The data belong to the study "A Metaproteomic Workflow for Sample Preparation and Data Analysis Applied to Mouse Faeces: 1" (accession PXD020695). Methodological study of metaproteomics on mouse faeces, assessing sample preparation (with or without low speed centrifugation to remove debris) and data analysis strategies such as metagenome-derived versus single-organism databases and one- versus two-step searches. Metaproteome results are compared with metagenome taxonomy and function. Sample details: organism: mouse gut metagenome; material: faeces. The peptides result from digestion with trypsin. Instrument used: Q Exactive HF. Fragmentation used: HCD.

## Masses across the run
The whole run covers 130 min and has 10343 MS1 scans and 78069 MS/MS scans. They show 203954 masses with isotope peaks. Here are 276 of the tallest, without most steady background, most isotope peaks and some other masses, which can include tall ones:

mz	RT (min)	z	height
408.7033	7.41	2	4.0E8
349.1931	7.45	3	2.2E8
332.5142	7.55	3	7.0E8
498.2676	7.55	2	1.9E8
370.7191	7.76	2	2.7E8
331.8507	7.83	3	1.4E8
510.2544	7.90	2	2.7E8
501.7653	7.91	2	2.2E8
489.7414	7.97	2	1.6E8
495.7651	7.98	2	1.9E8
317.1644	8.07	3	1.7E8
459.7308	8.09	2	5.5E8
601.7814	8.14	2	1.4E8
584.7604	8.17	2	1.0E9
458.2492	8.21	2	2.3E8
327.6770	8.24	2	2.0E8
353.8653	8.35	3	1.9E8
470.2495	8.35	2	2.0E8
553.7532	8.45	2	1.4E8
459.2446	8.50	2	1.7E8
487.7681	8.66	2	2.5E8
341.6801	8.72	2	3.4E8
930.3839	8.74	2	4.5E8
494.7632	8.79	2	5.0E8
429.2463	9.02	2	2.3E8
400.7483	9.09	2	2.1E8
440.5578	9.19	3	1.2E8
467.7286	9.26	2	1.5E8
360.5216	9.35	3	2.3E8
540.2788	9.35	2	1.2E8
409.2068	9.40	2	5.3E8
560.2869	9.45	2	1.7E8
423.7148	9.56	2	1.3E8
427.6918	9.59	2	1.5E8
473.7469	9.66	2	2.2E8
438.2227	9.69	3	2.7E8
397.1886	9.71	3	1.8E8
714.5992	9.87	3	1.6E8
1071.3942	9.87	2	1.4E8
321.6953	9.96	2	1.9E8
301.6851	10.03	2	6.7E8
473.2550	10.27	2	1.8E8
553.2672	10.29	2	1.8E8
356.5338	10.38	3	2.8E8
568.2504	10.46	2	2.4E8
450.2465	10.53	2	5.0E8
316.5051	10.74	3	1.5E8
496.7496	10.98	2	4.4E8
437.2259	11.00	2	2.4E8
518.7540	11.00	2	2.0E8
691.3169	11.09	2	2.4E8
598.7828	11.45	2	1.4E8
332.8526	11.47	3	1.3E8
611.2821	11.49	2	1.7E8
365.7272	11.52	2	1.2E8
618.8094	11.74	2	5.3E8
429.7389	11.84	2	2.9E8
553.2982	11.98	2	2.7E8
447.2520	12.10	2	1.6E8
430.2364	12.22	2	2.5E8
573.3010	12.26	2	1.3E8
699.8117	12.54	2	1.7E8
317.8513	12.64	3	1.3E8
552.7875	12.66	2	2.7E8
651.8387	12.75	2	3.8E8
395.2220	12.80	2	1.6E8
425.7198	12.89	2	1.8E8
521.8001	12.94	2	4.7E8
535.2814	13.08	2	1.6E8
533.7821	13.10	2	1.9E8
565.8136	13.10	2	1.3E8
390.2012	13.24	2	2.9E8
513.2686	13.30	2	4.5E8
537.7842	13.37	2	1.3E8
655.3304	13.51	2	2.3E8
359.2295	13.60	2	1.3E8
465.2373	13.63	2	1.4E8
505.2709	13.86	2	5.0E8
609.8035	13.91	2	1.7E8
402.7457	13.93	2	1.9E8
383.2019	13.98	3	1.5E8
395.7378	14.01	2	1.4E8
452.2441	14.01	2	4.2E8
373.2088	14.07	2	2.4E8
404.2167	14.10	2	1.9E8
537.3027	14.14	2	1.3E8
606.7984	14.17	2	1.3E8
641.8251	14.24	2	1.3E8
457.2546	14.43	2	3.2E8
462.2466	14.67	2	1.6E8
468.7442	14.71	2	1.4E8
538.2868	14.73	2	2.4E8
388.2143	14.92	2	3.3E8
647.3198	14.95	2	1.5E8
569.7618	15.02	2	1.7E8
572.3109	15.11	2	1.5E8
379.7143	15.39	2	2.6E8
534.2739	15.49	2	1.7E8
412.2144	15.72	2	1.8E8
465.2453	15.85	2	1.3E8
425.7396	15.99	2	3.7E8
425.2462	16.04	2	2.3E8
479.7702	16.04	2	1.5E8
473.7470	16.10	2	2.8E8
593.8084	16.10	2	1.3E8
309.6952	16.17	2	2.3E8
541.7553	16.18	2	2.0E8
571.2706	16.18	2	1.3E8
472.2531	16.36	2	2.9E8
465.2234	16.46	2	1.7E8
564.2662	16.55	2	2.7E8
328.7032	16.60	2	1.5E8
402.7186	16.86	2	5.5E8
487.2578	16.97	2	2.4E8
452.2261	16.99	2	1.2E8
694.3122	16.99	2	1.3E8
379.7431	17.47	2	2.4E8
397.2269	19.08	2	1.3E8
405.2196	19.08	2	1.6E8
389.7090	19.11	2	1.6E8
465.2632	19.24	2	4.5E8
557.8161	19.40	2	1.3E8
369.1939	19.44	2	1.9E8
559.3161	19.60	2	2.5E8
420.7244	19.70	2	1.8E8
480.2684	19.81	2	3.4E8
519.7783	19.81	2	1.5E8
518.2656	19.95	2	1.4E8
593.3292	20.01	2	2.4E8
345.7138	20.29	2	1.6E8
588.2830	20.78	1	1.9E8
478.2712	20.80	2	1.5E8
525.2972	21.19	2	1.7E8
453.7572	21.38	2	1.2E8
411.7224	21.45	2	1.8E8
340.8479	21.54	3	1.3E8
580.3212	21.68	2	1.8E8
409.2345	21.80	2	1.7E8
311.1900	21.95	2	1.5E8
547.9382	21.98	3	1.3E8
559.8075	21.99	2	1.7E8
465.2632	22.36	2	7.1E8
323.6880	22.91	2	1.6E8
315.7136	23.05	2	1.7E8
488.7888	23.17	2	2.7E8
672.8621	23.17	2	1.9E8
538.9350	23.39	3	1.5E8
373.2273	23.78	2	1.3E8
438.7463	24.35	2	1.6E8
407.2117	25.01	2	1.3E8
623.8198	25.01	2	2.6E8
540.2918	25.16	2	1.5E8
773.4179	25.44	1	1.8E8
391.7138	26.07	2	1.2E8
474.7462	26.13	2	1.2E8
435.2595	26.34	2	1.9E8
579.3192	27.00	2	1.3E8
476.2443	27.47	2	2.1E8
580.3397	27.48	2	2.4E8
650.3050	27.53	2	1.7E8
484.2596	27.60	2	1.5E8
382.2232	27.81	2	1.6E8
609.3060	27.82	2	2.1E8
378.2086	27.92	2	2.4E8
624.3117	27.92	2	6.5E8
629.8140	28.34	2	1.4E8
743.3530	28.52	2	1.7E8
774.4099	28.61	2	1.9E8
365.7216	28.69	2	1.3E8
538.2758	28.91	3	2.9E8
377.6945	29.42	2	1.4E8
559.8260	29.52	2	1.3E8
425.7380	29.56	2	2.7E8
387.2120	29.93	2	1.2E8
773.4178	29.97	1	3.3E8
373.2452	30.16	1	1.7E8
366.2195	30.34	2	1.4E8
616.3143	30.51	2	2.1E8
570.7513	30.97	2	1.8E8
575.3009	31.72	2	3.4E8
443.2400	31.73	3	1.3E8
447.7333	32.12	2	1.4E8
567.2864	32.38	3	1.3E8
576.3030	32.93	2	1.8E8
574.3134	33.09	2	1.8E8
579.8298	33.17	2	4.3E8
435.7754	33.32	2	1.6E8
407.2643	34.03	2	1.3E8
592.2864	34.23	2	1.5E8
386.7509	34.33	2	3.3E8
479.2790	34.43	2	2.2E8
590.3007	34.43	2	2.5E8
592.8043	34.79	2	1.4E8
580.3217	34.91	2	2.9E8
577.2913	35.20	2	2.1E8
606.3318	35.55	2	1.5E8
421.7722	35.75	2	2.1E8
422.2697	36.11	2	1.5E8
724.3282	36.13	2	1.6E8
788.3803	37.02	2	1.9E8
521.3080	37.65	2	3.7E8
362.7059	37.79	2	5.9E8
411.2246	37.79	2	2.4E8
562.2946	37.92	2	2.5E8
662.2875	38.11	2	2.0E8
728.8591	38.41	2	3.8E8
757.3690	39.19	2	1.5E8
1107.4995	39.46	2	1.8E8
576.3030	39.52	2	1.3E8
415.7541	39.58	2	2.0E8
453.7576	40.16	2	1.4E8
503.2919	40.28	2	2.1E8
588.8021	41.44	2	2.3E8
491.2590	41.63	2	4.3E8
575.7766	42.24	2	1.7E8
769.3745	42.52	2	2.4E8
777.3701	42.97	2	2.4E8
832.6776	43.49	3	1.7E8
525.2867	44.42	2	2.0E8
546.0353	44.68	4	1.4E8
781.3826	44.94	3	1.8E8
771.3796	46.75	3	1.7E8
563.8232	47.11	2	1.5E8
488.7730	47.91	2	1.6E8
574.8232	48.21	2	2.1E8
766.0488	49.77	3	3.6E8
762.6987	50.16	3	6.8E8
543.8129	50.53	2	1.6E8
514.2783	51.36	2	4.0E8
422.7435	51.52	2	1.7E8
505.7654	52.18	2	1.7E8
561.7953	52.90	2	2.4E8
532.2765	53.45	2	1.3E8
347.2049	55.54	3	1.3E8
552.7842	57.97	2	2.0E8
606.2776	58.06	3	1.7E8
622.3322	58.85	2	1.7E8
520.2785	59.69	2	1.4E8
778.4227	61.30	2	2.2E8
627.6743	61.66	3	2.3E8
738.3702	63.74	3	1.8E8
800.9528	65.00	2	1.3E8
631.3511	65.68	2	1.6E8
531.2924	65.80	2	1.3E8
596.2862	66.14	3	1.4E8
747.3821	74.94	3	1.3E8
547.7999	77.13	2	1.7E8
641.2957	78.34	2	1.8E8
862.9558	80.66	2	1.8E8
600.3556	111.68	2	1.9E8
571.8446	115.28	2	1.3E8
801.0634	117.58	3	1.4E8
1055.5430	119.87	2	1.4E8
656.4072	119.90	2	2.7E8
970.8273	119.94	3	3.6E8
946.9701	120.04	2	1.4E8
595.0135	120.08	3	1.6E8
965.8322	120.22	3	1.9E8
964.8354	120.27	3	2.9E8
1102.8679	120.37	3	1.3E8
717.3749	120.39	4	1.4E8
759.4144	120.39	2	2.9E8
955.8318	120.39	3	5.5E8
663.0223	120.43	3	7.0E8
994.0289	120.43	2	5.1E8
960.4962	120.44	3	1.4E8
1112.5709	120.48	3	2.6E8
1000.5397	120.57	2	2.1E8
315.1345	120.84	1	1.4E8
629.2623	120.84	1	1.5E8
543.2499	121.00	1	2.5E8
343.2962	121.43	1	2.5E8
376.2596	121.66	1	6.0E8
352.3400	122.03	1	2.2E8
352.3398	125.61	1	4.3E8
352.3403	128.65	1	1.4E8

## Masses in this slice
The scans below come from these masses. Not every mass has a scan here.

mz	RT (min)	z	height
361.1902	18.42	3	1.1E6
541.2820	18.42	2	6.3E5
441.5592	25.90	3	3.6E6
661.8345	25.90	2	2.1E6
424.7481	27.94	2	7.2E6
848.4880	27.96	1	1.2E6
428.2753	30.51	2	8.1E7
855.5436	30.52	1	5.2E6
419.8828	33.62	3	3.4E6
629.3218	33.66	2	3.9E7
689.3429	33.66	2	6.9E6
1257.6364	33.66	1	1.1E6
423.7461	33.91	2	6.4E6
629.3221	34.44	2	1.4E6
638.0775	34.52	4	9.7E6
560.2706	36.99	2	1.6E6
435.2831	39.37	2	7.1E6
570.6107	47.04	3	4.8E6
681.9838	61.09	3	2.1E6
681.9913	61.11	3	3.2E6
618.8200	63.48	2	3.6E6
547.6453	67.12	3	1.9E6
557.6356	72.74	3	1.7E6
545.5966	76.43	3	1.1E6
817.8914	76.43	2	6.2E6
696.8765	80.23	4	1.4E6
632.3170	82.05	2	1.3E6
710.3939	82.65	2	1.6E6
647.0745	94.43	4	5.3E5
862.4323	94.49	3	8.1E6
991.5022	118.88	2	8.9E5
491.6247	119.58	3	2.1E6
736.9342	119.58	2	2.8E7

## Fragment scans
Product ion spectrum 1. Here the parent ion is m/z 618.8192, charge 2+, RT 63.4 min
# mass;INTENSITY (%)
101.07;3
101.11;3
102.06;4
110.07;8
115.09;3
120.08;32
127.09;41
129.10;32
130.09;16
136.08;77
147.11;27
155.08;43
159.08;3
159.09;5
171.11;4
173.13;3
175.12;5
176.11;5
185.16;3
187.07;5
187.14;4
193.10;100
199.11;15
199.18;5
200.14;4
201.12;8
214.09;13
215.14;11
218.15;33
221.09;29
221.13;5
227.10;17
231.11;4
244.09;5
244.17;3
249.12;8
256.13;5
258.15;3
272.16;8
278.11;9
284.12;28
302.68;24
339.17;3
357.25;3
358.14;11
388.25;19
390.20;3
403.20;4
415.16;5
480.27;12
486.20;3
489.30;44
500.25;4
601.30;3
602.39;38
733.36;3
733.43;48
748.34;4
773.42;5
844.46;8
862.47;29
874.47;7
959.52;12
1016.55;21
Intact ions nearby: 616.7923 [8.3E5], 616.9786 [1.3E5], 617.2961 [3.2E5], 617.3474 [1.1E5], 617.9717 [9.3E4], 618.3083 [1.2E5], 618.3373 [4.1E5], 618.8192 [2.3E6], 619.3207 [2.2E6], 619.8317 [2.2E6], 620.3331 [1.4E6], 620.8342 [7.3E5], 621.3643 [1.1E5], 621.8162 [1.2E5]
Assigned peaks: 101.11 (K immonium); 102.06 (E immonium); 127.09 (internal GP-CO); 129.10 (y1-H2O); 130.09 (y1-NH3); 136.08 (Y immonium); 147.11 (y1); 155.08 (internal GP); 159.08 (internal TG); 171.11 (internal GI); 187.14 (internal IT-CO); 193.10 (a2); 199.11 (internal PE-CO); 200.14 (y2-H2O); 201.12 (y2-NH3); 215.14 (internal IT); 218.15 (y2); 221.09 (b2); 227.10 (internal PE); 272.16 (internal ITG); 278.11 (b3); 284.12 (internal GPE); 358.14 (internal PEM); 388.25 (y4); 403.20 (internal MITG); 415.16 (internal GPEM); 480.27 (y9++); 486.20 (b5-H2O); 489.30 (y5); 602.39 (y6); 733.43 (y7); 748.34 (b7); 844.46 (y8-H2O); 862.47 (y8); 959.52 (y9); 1016.55 (y10)
Best candidate: GYGPEMITGIAK
ID confidence: 99%

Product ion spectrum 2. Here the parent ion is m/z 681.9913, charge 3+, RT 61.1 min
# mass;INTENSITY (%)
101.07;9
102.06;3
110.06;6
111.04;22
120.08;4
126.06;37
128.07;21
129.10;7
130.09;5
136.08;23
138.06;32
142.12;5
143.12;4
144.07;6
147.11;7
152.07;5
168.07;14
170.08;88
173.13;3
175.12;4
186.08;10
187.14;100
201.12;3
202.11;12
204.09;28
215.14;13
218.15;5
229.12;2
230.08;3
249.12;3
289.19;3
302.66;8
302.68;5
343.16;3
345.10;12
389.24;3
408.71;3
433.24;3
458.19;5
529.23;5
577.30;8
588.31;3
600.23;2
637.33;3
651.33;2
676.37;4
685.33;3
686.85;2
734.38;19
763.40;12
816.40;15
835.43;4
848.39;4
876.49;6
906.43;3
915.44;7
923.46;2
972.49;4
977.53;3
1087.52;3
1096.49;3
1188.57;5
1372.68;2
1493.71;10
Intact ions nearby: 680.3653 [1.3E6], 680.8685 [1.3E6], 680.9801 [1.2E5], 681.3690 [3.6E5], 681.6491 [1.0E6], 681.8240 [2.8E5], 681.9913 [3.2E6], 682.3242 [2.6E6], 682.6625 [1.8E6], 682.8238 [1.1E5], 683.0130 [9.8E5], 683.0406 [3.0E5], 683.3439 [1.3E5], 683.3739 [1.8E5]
Assigned peaks: 101.07 (Q immonium); 102.06 (E immonium); 136.08 (Y immonium); 175.12 (y1); 408.71 (y7++); 588.31 (y5); 685.33 (b6); 816.40 (y7); 848.39 (b7)
Best candidate: VHGYDLYESYPMGQEVR with an M+1 precursor
ID confidence: 40%

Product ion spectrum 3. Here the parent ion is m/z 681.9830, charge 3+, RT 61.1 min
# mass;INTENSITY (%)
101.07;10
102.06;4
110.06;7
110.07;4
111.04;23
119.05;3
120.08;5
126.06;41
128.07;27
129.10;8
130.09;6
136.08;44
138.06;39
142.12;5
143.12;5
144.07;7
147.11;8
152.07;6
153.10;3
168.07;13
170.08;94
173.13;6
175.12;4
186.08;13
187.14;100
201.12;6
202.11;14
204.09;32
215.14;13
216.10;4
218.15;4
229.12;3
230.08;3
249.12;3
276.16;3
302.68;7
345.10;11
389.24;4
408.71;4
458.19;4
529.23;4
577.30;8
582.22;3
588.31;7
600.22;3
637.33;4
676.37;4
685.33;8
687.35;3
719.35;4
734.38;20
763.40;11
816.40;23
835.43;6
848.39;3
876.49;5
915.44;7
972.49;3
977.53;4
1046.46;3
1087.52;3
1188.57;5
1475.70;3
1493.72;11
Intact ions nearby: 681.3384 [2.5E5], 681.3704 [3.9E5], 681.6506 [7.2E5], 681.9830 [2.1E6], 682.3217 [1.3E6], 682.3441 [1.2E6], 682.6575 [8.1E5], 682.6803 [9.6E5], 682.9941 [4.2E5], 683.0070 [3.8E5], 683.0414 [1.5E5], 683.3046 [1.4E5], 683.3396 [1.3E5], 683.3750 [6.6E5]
Assigned peaks: 101.07 (Q immonium); 102.06 (E immonium); 110.07 (H immonium); 136.08 (Y immonium); 175.12 (y1); 408.71 (y7++); 588.31 (y5); 685.33 (b6); 719.35 (y6); 816.40 (y7); 848.39 (b7); 1046.46 (b9-H2O)
Best candidate: VHGYDLYESYPMGQEVR with an M+1 precursor
ID confidence: 85%

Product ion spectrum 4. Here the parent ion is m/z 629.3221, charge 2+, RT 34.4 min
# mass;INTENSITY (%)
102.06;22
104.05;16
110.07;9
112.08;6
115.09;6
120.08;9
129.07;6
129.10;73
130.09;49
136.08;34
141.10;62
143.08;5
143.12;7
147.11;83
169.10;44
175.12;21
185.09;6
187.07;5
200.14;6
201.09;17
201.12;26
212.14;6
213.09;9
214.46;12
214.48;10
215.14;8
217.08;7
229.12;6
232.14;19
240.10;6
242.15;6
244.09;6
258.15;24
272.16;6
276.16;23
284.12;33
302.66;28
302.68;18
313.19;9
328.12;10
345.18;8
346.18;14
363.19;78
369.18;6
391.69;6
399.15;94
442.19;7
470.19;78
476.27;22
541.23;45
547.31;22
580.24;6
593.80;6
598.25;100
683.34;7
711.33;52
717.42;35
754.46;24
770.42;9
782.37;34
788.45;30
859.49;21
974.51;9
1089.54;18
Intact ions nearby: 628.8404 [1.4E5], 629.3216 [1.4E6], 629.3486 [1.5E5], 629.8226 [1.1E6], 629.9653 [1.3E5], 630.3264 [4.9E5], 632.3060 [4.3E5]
Assigned peaks: 102.06 (E immonium); 115.09 (a2); 129.07 (internal AG); 129.10 (y1-H2O); 130.09 (y1-NH3); 141.10 (internal PA-CO); 143.08 (b2); 147.11 (y1); 169.10 (internal PA); 185.09 (internal DP-CO); 187.07 (internal AD); 201.12 (internal IS); 213.09 (internal DP); 217.08 (internal SE); 240.10 (b3-H2O); 242.15 (internal AGL); 258.15 (y2-H2O); 272.16 (internal AIS); 276.16 (y2); 284.12 (internal DPA); 313.19 (internal AGLA); 328.12 (internal DDP); 345.18 (y3-H2O); 363.19 (y3); 399.15 (internal ADDP); 442.19 (a5); 470.19 (b5); 476.27 (y4); 541.23 (b6); 547.31 (y5); 580.24 (b7-H2O); 593.80 (y12++); 598.25 (b7); 683.34 (a8); 711.33 (b8); 717.42 (y7); 782.37 (b9); 788.45 (y8)
Best candidate: AADDPAGLAISEK
ID confidence: 99%

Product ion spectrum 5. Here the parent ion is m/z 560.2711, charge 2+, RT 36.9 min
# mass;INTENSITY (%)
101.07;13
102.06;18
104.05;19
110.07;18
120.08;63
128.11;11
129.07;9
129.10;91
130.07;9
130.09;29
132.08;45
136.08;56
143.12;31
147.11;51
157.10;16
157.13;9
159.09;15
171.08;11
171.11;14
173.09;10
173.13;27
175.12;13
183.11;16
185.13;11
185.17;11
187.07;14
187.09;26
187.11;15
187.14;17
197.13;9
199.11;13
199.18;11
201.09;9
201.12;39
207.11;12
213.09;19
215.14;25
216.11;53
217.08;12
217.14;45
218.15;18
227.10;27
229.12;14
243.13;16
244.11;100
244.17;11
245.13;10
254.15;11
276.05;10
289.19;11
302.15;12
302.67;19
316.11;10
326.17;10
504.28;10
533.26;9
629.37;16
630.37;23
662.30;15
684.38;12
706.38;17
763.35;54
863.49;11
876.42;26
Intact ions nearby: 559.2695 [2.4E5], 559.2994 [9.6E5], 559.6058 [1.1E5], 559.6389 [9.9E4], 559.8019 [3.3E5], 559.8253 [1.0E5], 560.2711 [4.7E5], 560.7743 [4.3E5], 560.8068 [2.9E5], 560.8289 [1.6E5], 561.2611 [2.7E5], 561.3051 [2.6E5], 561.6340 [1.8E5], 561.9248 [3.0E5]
Assigned peaks: 102.06 (E immonium); 129.10 (y1-H2O); 130.09 (y1-NH3); 147.11 (y1); 159.09 (W immonium); 201.12 (y2-NH3); 216.11 (a2); 218.15 (y2); 244.11 (b2); 289.19 (y3); 316.11 (internal EDA); 533.26 (y5); 662.30 (y6); 763.35 (y7)
Best candidate: GWITEEDAAK
ID confidence: 99%

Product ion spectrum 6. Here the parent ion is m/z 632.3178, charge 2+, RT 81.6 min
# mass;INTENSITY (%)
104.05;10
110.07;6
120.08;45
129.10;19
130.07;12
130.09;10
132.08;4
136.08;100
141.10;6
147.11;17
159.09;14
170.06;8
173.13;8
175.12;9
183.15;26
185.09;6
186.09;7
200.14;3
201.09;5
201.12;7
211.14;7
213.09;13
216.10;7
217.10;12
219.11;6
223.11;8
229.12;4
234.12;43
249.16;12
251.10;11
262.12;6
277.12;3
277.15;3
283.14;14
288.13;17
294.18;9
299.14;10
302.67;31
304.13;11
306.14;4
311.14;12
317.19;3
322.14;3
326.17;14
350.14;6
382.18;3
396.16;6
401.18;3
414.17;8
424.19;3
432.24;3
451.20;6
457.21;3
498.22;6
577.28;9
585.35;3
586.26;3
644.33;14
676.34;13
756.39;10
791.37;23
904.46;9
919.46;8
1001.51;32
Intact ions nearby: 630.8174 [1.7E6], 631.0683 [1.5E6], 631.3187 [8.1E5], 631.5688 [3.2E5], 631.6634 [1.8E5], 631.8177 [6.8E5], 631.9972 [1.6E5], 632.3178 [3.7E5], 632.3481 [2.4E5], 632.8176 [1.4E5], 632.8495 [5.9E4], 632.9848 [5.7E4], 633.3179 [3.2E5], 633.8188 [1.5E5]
Assigned peaks: 104.05 (M immonium); 120.08 (F immonium); 175.12 (y1); 234.12 (a2); 262.12 (b2); 317.19 (y3); 577.28 (y5); 904.46 (y8); 1001.51 (y9)
Best candidate: NFPVDIMEAAR with an M+1 precursor
ID confidence: 60%

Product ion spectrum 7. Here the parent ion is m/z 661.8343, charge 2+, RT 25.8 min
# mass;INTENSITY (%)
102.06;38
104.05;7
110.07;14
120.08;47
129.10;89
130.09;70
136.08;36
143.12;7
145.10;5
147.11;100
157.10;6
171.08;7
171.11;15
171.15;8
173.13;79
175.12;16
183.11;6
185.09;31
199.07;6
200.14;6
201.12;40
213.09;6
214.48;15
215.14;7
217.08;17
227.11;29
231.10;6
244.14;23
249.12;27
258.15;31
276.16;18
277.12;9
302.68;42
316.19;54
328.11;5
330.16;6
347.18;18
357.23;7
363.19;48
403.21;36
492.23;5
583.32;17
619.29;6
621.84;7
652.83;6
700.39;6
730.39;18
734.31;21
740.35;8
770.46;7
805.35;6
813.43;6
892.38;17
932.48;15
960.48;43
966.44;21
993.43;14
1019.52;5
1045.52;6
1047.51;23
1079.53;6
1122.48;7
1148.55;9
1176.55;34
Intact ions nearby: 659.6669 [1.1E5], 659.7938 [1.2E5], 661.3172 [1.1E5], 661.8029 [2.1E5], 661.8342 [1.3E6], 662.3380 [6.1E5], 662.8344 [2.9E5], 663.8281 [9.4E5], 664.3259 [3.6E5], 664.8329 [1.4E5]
Assigned peaks: 102.06 (E immonium); 120.08 (F immonium); 129.10 (y1-H2O); 130.09 (y1-NH3); 147.11 (y1); 199.07 (internal ES-H2O); 213.09 (internal TE-H2O); 217.08 (internal ES); 227.11 (b2-NH3); 231.10 (internal TE); 244.14 (b2); 249.12 (internal FT); 258.15 (y2-H2O); 276.16 (y2); 277.12 (internal EF); 357.23 (b3); 363.19 (y3); 492.23 (y4); 583.32 (b5); 652.83 (precursor-H2O++); 730.39 (b6); 740.35 (y6); 813.43 (b7-H2O); 932.48 (a8); 960.48 (b8); 966.44 (y8); 1019.52 (a9); 1047.51 (b9); 1079.53 (y9); 1148.55 (a10); 1176.55 (b10)
Best candidate: SRLPEFTESEK
ID confidence: 99%

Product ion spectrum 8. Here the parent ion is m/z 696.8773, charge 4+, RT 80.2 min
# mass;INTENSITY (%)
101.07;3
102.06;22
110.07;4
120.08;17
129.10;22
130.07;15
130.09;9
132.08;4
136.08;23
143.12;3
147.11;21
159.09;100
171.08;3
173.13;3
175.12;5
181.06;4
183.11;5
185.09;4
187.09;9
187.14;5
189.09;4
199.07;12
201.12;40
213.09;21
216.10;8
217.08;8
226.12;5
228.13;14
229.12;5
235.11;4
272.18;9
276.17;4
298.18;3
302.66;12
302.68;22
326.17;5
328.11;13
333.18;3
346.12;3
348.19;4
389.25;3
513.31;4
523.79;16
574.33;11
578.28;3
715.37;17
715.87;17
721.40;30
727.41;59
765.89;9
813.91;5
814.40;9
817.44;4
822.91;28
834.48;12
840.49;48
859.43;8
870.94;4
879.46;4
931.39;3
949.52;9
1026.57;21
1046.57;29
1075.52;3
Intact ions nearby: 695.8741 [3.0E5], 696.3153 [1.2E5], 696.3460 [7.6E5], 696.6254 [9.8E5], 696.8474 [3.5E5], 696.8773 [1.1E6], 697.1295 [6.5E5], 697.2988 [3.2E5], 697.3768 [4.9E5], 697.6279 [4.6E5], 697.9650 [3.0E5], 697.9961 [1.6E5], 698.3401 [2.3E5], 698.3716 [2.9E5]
Assigned peaks: 102.06 (E immonium); 129.10 (y1-H2O); 130.09 (y1-NH3); 147.11 (y1); 159.09 (W immonium); 171.08 (internal TS-H2O); 189.09 (internal TS); 201.12 (internal DI-CO); 216.10 (internal NT); 228.13 (internal LN); 229.12 (internal DI); 333.18 (y3); 513.31 (b5); 578.28 (y6); 715.37 (y14++); 715.87 (y14++ isotope); 727.41 (b7); 765.89 (y15++); 813.91 (y16-H2O++); 814.40 (y16-NH3++); 822.91 (y16++); 840.49 (b8); 870.94 (y17-NH3++); 879.46 (y17++); 1026.57 (b9); 1075.52 (y11)
Best candidate: RLVSGVDIWLNTPTRPLEASGTSGEK with an M+1 precursor
ID confidence: 90%

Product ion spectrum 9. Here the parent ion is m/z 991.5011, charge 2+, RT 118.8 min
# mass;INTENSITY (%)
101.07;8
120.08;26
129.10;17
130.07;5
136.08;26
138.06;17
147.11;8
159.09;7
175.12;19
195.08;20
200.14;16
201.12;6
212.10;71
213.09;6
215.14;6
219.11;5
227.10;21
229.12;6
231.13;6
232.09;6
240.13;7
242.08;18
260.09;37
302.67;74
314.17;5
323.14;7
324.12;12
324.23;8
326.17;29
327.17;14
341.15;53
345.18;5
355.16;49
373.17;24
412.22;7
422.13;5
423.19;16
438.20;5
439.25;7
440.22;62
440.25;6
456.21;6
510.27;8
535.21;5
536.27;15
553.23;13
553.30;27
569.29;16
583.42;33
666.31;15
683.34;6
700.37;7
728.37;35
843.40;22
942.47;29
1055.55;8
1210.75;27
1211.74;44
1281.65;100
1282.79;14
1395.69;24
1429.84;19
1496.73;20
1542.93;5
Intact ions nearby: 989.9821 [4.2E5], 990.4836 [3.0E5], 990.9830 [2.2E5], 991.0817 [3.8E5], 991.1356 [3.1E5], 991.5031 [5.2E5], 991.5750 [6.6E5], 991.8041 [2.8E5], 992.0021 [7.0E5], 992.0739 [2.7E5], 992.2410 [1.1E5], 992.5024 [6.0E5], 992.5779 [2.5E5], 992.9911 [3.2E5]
Assigned peaks: 120.08 (F immonium); 136.08 (Y immonium); 175.12 (y1); 232.09 (a3); 242.08 (b3-H2O); 260.09 (b3); 323.14 (internal NPE-H2O); 341.15 (internal NPE); 345.18 (a4); 355.16 (b4-H2O); 373.17 (b4); 439.25 (internal PEIV); 510.27 (y4); 569.29 (b6-H2O); 683.34 (b7-H2O); 728.37 (y6); 843.40 (y7); 942.47 (y8); 1055.55 (y9); 1281.65 (y11); 1395.69 (y12); 1496.73 (y13)
Best candidate: DGSILTNPEIVDAFTYAR
ID confidence: 99%

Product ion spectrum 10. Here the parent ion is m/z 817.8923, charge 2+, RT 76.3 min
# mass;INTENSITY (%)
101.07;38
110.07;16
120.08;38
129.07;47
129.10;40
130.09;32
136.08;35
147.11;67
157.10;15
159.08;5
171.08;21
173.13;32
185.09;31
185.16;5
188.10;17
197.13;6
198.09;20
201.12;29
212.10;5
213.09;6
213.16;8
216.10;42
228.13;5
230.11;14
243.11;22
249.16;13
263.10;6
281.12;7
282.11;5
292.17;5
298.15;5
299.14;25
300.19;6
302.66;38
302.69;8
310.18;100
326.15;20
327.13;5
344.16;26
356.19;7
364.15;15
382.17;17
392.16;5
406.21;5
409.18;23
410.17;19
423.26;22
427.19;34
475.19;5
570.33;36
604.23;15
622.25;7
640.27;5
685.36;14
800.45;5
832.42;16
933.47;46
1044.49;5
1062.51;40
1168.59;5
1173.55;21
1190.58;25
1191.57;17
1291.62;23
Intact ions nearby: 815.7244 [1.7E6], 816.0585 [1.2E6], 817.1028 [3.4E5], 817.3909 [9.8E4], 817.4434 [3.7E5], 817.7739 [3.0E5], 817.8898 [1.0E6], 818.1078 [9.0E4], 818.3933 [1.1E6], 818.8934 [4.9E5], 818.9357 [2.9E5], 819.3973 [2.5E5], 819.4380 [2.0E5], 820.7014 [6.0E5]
Assigned peaks: 101.07 (a2); 120.08 (F immonium); 129.07 (b2); 129.10 (y1-H2O); 130.09 (y1-NH3); 136.08 (Y immonium); 147.11 (y1); 188.10 (internal NT-CO); 198.09 (internal NT-H2O); 212.10 (internal TQ-H2O); 216.10 (internal NT); 230.11 (internal TQ); 243.11 (b3); 263.10 (internal FD); 292.17 (y2-H2O); 310.18 (y2); 326.15 (b4-H2O); 327.13 (b4-NH3); 344.16 (b4); 364.15 (internal TFD); 423.26 (y3); 427.19 (b5-H2O); 570.33 (y4); 685.36 (y5); 832.42 (y6); 933.47 (y7); 1062.51 (y8); 1173.55 (y9-NH3); 1190.58 (y9); 1291.62 (y10)
Best candidate: GANTTQETFDFIYK
ID confidence: 99%

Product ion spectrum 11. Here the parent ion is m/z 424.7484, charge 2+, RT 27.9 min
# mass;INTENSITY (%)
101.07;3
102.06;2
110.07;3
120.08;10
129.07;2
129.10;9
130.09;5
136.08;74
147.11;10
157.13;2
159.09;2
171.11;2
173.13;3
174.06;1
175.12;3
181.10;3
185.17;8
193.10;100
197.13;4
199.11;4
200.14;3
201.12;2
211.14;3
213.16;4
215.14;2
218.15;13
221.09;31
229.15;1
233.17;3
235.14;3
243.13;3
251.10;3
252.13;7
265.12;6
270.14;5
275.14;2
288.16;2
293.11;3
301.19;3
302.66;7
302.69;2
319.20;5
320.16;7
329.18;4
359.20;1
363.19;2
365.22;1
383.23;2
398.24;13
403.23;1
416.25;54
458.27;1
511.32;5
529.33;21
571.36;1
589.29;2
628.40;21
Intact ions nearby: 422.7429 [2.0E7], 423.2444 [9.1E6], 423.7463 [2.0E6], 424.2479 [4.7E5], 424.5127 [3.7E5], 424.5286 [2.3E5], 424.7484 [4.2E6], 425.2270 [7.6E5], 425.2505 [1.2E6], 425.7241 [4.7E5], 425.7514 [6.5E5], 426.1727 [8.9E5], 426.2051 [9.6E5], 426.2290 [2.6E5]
Assigned peaks: 129.10 (y1-H2O); 130.09 (y1-NH3); 136.08 (Y immonium); 147.11 (y1); 171.11 (internal PT-CO); 181.10 (internal PT-H2O); 185.17 (internal VL-CO); 193.10 (a2); 199.11 (internal PT); 200.14 (y2-H2O); 201.12 (y2-NH3); 211.14 (internal LP); 213.16 (internal VL); 218.15 (y2); 221.09 (b2); 252.13 (internal PTA-H2O); 270.14 (internal PTA); 301.19 (y3-H2O); 319.20 (y3); 320.16 (b3); 383.23 (internal LPTA); 398.24 (y4-H2O); 416.25 (y4); 511.32 (y5-H2O); 529.33 (y5); 628.40 (y6)
Best candidate: GYVLPTAK
ID confidence: 95%

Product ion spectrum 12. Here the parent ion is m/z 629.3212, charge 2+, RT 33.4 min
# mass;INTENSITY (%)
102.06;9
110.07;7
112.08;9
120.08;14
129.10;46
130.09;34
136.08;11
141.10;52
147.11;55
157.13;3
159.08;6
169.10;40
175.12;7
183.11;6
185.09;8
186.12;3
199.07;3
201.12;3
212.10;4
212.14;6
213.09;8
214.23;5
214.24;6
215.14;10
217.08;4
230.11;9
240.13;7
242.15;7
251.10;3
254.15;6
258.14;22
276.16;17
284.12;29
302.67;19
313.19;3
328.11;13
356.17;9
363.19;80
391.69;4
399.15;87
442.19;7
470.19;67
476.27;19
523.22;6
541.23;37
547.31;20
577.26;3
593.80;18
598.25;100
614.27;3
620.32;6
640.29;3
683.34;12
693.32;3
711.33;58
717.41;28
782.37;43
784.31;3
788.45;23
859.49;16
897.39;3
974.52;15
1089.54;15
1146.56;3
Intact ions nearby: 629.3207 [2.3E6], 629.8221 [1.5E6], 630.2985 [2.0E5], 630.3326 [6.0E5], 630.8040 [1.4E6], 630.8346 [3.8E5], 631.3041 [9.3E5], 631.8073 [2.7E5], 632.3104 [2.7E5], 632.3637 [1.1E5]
Same precursor as scan 4. Shared peaks include scan 4's y1, y2, y3, y4, y5, y7, y8 and y12++.
Assigned peaks: 102.06 (E immonium); 129.10 (y1-H2O); 130.09 (y1-NH3); 141.10 (internal PA-CO); 147.11 (y1); 169.10 (internal PA); 183.11 (internal IS-H2O); 185.09 (internal DP-CO); 199.07 (internal SE-H2O); 201.12 (internal IS); 213.09 (internal DP); 217.08 (internal SE); 230.11 (a3); 242.15 (internal AGL); 258.14 (y2-H2O); 276.16 (y2); 284.12 (internal DPA); 313.19 (internal AGLA); 328.11 (internal DDP); 363.19 (y3); 399.15 (internal ADDP); 442.19 (a5); 470.19 (b5); 476.27 (y4); 523.22 (b6-H2O); 541.23 (b6); 547.31 (y5); 593.80 (y12++); 598.25 (b7); 620.32 (precursor-H2O++); 683.34 (a8); 693.32 (b8-H2O); 711.33 (b8); 717.41 (y7); 782.37 (b9); 788.45 (y8)
Best candidate: AADDPAGLAISEK
ID confidence: 99%

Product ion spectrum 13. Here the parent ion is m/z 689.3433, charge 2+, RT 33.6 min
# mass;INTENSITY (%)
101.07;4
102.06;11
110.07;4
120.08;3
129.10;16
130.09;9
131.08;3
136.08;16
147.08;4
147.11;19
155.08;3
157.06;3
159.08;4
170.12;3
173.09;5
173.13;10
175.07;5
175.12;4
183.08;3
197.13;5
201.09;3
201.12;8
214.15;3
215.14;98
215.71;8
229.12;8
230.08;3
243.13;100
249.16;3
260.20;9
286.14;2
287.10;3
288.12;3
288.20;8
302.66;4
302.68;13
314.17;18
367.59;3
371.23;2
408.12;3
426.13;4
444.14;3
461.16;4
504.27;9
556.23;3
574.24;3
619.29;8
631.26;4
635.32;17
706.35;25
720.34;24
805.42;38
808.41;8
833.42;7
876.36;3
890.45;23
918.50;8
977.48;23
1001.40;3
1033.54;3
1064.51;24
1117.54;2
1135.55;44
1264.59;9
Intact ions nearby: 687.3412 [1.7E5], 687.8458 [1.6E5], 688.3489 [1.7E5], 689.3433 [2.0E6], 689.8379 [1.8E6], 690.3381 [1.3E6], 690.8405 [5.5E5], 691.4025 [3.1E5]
Assigned peaks: nothing assigned
Best candidate: unidentified

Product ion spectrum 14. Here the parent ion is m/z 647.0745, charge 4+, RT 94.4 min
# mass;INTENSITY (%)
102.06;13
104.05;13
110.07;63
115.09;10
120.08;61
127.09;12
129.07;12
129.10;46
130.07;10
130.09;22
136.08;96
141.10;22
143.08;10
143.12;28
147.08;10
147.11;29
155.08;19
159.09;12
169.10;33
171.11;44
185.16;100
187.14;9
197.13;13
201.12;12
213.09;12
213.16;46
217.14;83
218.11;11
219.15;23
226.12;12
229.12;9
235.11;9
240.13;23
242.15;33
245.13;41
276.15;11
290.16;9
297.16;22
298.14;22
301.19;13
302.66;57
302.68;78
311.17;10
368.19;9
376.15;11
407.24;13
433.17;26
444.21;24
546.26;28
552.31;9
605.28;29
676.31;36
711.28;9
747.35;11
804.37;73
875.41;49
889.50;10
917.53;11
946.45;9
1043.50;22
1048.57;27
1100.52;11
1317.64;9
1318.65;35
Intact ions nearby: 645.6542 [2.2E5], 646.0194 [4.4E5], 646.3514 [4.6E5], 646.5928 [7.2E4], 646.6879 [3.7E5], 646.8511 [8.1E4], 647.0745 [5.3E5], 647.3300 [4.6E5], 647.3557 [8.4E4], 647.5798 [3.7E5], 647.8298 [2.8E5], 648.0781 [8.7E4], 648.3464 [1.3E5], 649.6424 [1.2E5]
Assigned peaks: 102.06 (a1); 129.10 (y1-H2O); 130.09 (y1-NH3); 136.08 (Y immonium); 147.11 (y1); 213.09 (b2-H2O); 226.12 (internal AGP); 240.13 (internal PAA); 242.15 (internal AAV); 276.15 (y2); 297.16 (internal AAGP); 298.14 (internal EPA); 311.17 (internal PAAA); 368.19 (internal PAAGA); 376.15 (b3-H2O); 433.17 (b4-H2O); 546.26 (b5-H2O); 605.28 (y5); 676.31 (y6); 747.35 (y7); 804.37 (y8); 875.41 (y9); 946.45 (y10); 1043.50 (y11); 1100.52 (y12)
Best candidate: ETYGIEPAAAAVAVAAGPAAGAAAEEEK
ID confidence: 40%

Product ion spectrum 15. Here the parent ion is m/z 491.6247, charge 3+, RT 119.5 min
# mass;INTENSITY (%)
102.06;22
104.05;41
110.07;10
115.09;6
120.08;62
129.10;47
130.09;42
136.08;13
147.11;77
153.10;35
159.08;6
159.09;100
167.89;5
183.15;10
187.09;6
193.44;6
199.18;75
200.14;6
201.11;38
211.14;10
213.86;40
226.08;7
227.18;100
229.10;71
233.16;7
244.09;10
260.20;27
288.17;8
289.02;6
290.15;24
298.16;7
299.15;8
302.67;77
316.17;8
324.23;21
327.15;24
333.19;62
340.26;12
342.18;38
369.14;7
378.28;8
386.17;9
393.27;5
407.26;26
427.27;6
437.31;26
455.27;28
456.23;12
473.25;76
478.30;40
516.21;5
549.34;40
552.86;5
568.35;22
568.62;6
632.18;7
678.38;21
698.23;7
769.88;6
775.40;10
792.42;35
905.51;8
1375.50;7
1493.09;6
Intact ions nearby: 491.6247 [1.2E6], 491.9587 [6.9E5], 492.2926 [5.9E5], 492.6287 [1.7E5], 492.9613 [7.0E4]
Assigned peaks: 102.06 (E immonium); 104.05 (M immonium); 120.08 (F immonium); 129.10 (y1-H2O); 130.09 (y1-NH3); 147.11 (y1); 183.15 (internal IP-CO); 199.18 (a2); 201.11 (internal PM-CO); 211.14 (internal IP); 226.08 (internal NE-H2O); 227.18 (b2); 229.10 (internal PM); 244.09 (internal NE); 260.20 (y2); 290.15 (internal AAF); 324.23 (internal LIP); 340.26 (b3); 342.18 (internal IPM); 386.17 (internal NEAA); 407.26 (y3); 437.31 (b4); 455.27 (internal LIPM); 456.23 (internal PMIN); 478.30 (y4); 549.34 (y5); 568.35 (b5); 678.38 (y6); 775.40 (y7-NH3); 792.42 (y7); 905.51 (y8)
Best candidate: ILIPMINEAAFIK
ID confidence: 99%

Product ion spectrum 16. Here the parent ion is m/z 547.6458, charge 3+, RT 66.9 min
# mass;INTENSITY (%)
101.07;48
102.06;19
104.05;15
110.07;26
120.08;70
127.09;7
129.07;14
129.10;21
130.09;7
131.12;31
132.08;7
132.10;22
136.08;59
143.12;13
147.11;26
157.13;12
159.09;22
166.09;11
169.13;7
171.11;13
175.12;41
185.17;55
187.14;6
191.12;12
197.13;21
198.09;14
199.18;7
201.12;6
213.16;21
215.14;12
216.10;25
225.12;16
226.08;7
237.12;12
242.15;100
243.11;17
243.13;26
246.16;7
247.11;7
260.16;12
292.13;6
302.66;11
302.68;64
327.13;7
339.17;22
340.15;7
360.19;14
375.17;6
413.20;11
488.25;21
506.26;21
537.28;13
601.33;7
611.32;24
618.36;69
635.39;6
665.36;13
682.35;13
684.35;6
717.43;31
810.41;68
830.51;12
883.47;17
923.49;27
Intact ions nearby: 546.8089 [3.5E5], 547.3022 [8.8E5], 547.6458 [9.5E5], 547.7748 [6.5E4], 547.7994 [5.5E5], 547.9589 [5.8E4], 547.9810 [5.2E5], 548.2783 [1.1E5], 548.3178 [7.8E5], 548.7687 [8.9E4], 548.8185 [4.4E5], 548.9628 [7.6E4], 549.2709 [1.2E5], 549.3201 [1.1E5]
Assigned peaks: 101.07 (Q immonium); 102.06 (E immonium); 175.12 (y1); 246.16 (y2); 601.33 (y6-NH3); 611.32 (b5); 618.36 (y6); 682.35 (b6); 717.43 (y7); 810.41 (b7); 830.51 (y8); 923.49 (b8)
Best candidate: RPELDAQIVASTIAR with an M+1 precursor
ID confidence: 99%

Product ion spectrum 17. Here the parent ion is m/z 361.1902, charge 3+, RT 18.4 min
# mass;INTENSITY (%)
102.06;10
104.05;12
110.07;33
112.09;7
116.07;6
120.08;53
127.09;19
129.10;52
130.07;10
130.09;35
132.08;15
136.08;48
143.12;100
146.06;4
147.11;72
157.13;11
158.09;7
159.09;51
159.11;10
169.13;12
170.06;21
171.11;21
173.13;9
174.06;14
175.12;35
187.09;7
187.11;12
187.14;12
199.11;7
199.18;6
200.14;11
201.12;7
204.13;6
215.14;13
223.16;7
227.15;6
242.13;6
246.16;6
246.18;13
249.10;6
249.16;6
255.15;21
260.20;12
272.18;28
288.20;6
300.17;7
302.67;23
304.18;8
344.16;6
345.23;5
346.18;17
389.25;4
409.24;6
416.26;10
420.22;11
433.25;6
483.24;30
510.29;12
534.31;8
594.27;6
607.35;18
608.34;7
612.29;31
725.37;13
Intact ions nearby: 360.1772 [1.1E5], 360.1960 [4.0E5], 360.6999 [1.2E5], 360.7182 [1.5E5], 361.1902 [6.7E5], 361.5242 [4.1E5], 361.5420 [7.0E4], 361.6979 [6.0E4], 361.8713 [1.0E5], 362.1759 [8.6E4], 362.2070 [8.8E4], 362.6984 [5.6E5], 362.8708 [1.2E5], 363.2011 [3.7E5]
Assigned peaks: 102.06 (E immonium); 110.07 (H immonium); 112.09 (R-NH3 immonium); 143.12 (a2); 158.09 (y1-NH3); 159.09 (W immonium); 171.11 (b2); 175.12 (y1); 242.13 (y4++); 346.18 (y3); 483.24 (y4); 594.27 (y5-H2O); 612.29 (y5); 725.37 (y6)
Best candidate: AVWLEHGNR
ID confidence: 95%

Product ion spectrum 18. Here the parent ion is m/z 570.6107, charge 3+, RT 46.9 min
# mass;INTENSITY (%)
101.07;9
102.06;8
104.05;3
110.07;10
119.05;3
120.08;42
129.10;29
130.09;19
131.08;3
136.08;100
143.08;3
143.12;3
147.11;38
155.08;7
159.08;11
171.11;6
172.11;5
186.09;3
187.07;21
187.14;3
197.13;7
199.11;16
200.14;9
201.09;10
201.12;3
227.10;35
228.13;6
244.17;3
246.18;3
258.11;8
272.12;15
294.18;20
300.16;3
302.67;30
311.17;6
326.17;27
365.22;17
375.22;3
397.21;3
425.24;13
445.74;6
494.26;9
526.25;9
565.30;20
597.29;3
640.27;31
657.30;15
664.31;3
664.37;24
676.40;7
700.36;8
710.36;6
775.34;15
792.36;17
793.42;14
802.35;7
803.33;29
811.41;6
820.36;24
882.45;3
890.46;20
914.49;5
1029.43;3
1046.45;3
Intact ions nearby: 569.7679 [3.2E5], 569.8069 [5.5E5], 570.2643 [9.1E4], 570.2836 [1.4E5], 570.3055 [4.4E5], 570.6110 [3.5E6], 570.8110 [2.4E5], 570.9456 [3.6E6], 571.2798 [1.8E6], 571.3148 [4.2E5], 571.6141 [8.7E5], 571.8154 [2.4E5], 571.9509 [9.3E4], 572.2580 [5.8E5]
Assigned peaks: 101.07 (a1); 102.06 (E immonium); 120.08 (F immonium); 129.10 (y1-H2O); 130.09 (y1-NH3); 136.08 (Y immonium); 143.12 (internal VA-CO); 147.11 (y1); 159.08 (internal AD-CO); 171.11 (internal VA); 172.11 (a2); 187.07 (internal AD); 199.11 (internal PE-CO); 201.09 (internal AE); 227.10 (internal PE); 272.12 (internal AEA); 294.18 (y2); 300.16 (internal EVA); 326.17 (internal PEV); 365.22 (y3); 397.21 (y7++); 445.74 (y8++); 494.26 (y4); 526.25 (internal PEVAE); 565.30 (y5); 597.29 (internal PEVAEA); 640.27 (b6-NH3); 657.30 (b6); 664.37 (y6); 792.36 (a7); 802.35 (b7-H2O); 803.33 (b7-NH3); 820.36 (b7); 890.46 (y8); 1029.43 (b9-NH3); 1046.45 (b9)
Best candidate: QADREGYPEVAEAFK
ID confidence: 99%

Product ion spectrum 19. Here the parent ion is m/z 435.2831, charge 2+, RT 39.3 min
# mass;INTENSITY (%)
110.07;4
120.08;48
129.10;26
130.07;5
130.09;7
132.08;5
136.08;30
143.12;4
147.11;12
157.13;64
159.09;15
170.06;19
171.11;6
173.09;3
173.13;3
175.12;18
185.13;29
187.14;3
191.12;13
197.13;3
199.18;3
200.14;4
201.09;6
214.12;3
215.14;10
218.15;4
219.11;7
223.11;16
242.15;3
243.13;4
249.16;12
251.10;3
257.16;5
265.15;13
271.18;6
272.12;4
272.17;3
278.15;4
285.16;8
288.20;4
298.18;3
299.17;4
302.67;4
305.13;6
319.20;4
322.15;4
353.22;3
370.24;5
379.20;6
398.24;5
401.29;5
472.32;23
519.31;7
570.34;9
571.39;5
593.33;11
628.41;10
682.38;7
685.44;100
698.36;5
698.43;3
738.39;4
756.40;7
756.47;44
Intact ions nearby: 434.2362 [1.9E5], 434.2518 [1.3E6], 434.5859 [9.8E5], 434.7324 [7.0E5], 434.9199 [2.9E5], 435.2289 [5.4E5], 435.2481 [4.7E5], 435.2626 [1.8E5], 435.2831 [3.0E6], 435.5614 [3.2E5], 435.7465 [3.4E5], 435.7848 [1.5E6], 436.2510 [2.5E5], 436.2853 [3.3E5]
Assigned peaks: nothing assigned
Best candidate: unidentified

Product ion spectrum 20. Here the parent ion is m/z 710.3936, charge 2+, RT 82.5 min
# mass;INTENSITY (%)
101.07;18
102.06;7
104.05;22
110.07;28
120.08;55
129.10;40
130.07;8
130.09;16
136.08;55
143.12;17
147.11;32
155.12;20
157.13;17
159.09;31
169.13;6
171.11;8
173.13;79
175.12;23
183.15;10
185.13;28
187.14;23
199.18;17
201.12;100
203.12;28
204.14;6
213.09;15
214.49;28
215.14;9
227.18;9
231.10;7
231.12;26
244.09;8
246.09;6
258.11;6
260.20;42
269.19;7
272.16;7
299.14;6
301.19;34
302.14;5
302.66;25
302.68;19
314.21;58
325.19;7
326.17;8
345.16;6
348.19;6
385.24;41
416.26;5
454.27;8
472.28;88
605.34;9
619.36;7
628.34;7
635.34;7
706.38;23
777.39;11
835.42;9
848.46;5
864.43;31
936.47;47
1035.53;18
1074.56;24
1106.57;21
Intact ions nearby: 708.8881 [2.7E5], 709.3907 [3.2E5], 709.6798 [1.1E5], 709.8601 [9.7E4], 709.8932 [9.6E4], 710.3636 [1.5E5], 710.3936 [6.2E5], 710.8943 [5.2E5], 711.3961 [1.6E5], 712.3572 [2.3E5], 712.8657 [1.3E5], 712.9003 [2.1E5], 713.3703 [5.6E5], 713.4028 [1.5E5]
Assigned peaks: 129.10 (y1-H2O); 130.09 (y1-NH3); 136.08 (Y immonium); 143.12 (internal AV-CO); 147.11 (y1); 157.13 (internal LA-CO); 171.11 (internal AV); 173.13 (a2); 185.13 (internal LA); 199.18 (internal LL-CO); 201.12 (b2); 213.09 (internal PD); 227.18 (internal LL); 231.10 (internal SE[Methyl]); 260.20 (y2); 302.14 (internal SE[Methyl]A); 314.21 (b3); 326.17 (internal PDL); 385.24 (b4); 454.27 (y4-H2O); 472.28 (y4); 635.34 (y5); 706.38 (y6); 936.47 (y8); 1035.53 (y9); 1106.57 (y10)
Best candidate: SLLAVSE[Methyl]AYPDLK
ID confidence: 65%

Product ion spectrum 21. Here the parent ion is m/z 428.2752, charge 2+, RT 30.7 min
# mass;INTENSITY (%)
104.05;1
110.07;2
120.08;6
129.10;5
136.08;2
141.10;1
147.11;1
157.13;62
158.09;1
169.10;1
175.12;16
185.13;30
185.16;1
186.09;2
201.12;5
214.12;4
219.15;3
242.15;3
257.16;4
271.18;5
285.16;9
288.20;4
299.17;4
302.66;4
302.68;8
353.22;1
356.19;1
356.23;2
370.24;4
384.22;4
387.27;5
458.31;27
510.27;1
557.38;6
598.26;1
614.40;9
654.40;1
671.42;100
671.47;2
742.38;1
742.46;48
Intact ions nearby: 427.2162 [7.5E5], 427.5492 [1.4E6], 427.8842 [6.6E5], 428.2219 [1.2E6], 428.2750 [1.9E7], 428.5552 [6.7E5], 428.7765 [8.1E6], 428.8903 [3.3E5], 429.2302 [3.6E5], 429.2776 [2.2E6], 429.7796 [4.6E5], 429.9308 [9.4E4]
Assigned peaks: 157.13 (a2); 158.09 (y1-NH3); 175.12 (y1); 185.13 (b2); 186.09 (internal AGG); 214.12 (internal GGV); 242.15 (b3); 271.18 (y2-NH3); 285.16 (internal AGGV); 288.20 (y2); 299.17 (b4); 370.24 (y3-NH3); 387.27 (y3); 458.31 (y4); 557.38 (y5); 614.40 (y6); 654.40 (y7-NH3); 671.42 (y7); 742.46 (y8)
Best candidate: LAGGVAVIR
ID confidence: 99%

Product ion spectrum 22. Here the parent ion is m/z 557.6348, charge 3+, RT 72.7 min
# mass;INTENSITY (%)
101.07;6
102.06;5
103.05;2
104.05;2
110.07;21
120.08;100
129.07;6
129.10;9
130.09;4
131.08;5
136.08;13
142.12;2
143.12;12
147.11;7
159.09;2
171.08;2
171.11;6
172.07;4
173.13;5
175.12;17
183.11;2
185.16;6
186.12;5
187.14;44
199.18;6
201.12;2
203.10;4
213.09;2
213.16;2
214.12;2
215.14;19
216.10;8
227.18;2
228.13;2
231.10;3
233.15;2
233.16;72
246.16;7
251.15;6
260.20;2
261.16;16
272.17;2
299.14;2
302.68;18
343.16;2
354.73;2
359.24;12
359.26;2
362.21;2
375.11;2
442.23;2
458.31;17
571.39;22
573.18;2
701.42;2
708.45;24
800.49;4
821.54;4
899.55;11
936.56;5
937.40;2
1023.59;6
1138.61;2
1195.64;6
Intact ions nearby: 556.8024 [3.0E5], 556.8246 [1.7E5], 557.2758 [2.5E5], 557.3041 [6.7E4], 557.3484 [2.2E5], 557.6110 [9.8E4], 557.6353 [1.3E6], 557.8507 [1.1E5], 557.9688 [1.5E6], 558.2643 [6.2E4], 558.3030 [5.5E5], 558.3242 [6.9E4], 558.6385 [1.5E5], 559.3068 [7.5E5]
Assigned peaks: 110.07 (H immonium); 120.08 (F immonium); 172.07 (internal NG); 175.12 (y1); 185.16 (internal LV-CO); 187.14 (internal IT-CO); 213.16 (internal LV); 215.14 (internal IT); 216.10 (internal TN); 233.16 (a2); 246.16 (y2); 251.15 (internal IH); 261.16 (b2); 354.73 (y6++); 359.24 (y3); 362.21 (b3); 375.11 (internal GDSD); 458.31 (y4); 571.39 (y5); 708.45 (y6); 821.54 (y7); 936.56 (y8); 1023.59 (y9); 1138.61 (y10); 1195.64 (y11)
Best candidate: FITNGDSDIHLVLAR
ID confidence: 99%

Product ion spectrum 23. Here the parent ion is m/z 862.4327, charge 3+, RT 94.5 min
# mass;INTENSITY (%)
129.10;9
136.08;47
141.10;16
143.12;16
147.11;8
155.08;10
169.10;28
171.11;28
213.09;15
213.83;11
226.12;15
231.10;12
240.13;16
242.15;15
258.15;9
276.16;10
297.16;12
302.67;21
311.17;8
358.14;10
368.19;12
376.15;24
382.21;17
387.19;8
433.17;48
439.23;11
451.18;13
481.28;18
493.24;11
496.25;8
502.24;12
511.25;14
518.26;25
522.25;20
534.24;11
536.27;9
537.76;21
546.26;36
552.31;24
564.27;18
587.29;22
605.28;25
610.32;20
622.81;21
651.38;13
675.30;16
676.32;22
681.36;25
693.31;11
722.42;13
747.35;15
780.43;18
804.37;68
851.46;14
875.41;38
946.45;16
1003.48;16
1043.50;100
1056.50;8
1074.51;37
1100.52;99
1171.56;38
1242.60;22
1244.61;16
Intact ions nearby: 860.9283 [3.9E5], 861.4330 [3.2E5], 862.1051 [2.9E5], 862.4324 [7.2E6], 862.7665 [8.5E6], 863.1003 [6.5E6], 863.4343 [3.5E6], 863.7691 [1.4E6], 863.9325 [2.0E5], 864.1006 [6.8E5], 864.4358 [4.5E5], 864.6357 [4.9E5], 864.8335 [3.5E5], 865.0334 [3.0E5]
Assigned peaks: 129.10 (y1-H2O); 136.08 (Y immonium); 141.10 (internal PA-CO); 143.12 (internal GI-CO); 147.11 (y1); 155.08 (internal GP); 169.10 (internal PA); 171.11 (internal GI); 213.09 (b2-H2O); 226.12 (internal AGP); 231.10 (b2); 240.13 (internal PAA); 242.15 (internal AAV); 258.15 (y2-H2O); 276.16 (y2); 297.16 (internal AAGP); 311.17 (internal PAAA); 368.19 (internal PAAGA); 376.15 (b3-H2O); 382.21 (internal PAAAA); 387.19 (y3-H2O); 433.17 (b4-H2O); 439.23 (internal PAAGAA); 451.18 (b4); 481.28 (internal PAAAAV); 522.25 (y11++); 534.24 (y4); 536.27 (a5); 546.26 (b5-H2O); 564.27 (b5); 605.28 (y5); 675.30 (b6-H2O); 676.32 (y6); 693.31 (b6); 747.35 (y7); 804.37 (y8); 875.41 (y9); 946.45 (y10); 1003.48 (b10); 1043.50 (y11); 1056.50 (b11-H2O); 1074.51 (b11); 1100.52 (y12); 1171.56 (y13); 1242.60 (y14); 1244.61 (b13)
Best candidate: ETYGIEPAAAAVAVAAGPAAGAAAEEEK
ID confidence: 75%

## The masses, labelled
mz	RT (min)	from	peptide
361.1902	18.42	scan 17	AVWLEHGNR
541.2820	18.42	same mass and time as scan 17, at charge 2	AVWLEHGNR
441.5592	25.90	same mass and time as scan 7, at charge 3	SRLPEFTESEK
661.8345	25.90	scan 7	SRLPEFTESEK
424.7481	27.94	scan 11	GYVLPTAK
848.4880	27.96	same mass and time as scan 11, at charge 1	GYVLPTAK
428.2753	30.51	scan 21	LAGGVAVIR
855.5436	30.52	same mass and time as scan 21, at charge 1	LAGGVAVIR
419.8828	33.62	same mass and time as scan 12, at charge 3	AADDPAGLAISEK
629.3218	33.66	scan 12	AADDPAGLAISEK
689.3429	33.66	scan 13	no label
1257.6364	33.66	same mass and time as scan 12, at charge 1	AADDPAGLAISEK
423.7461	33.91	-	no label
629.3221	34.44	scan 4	AADDPAGLAISEK
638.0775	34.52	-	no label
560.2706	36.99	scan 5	GWITEEDAAK
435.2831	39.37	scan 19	no label
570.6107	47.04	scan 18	QADREGYPEVAEAFK
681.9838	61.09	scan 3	VHGYDLYESYPMGQEVR with an M+1 precursor
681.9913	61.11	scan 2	VHGYDLYESYPMGQEVR with an M+1 precursor (only a guess)
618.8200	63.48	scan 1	GYGPEMITGIAK
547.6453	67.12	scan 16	RPELDAQIVASTIAR with an M+1 precursor
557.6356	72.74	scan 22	FITNGDSDIHLVLAR
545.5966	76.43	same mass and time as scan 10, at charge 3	GANTTQETFDFIYK
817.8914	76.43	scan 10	GANTTQETFDFIYK
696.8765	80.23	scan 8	RLVSGVDIWLNTPTRPLEASGTSGEK with an M+1 precursor
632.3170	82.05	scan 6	NFPVDIMEAAR with an M+1 precursor (uncertain)
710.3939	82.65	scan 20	SLLAVSE[Methyl]AYPDLK (uncertain)
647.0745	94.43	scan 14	ETYGIEPAAAAVAVAAGPAAGAAAEEEK (only a guess)
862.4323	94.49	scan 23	ETYGIEPAAAAVAVAAGPAAGAAAEEEK (uncertain)
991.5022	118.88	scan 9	DGSILTNPEIVDAFTYAR
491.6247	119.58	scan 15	ILIPMINEAAFIK
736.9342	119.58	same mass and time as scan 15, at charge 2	ILIPMINEAAFIK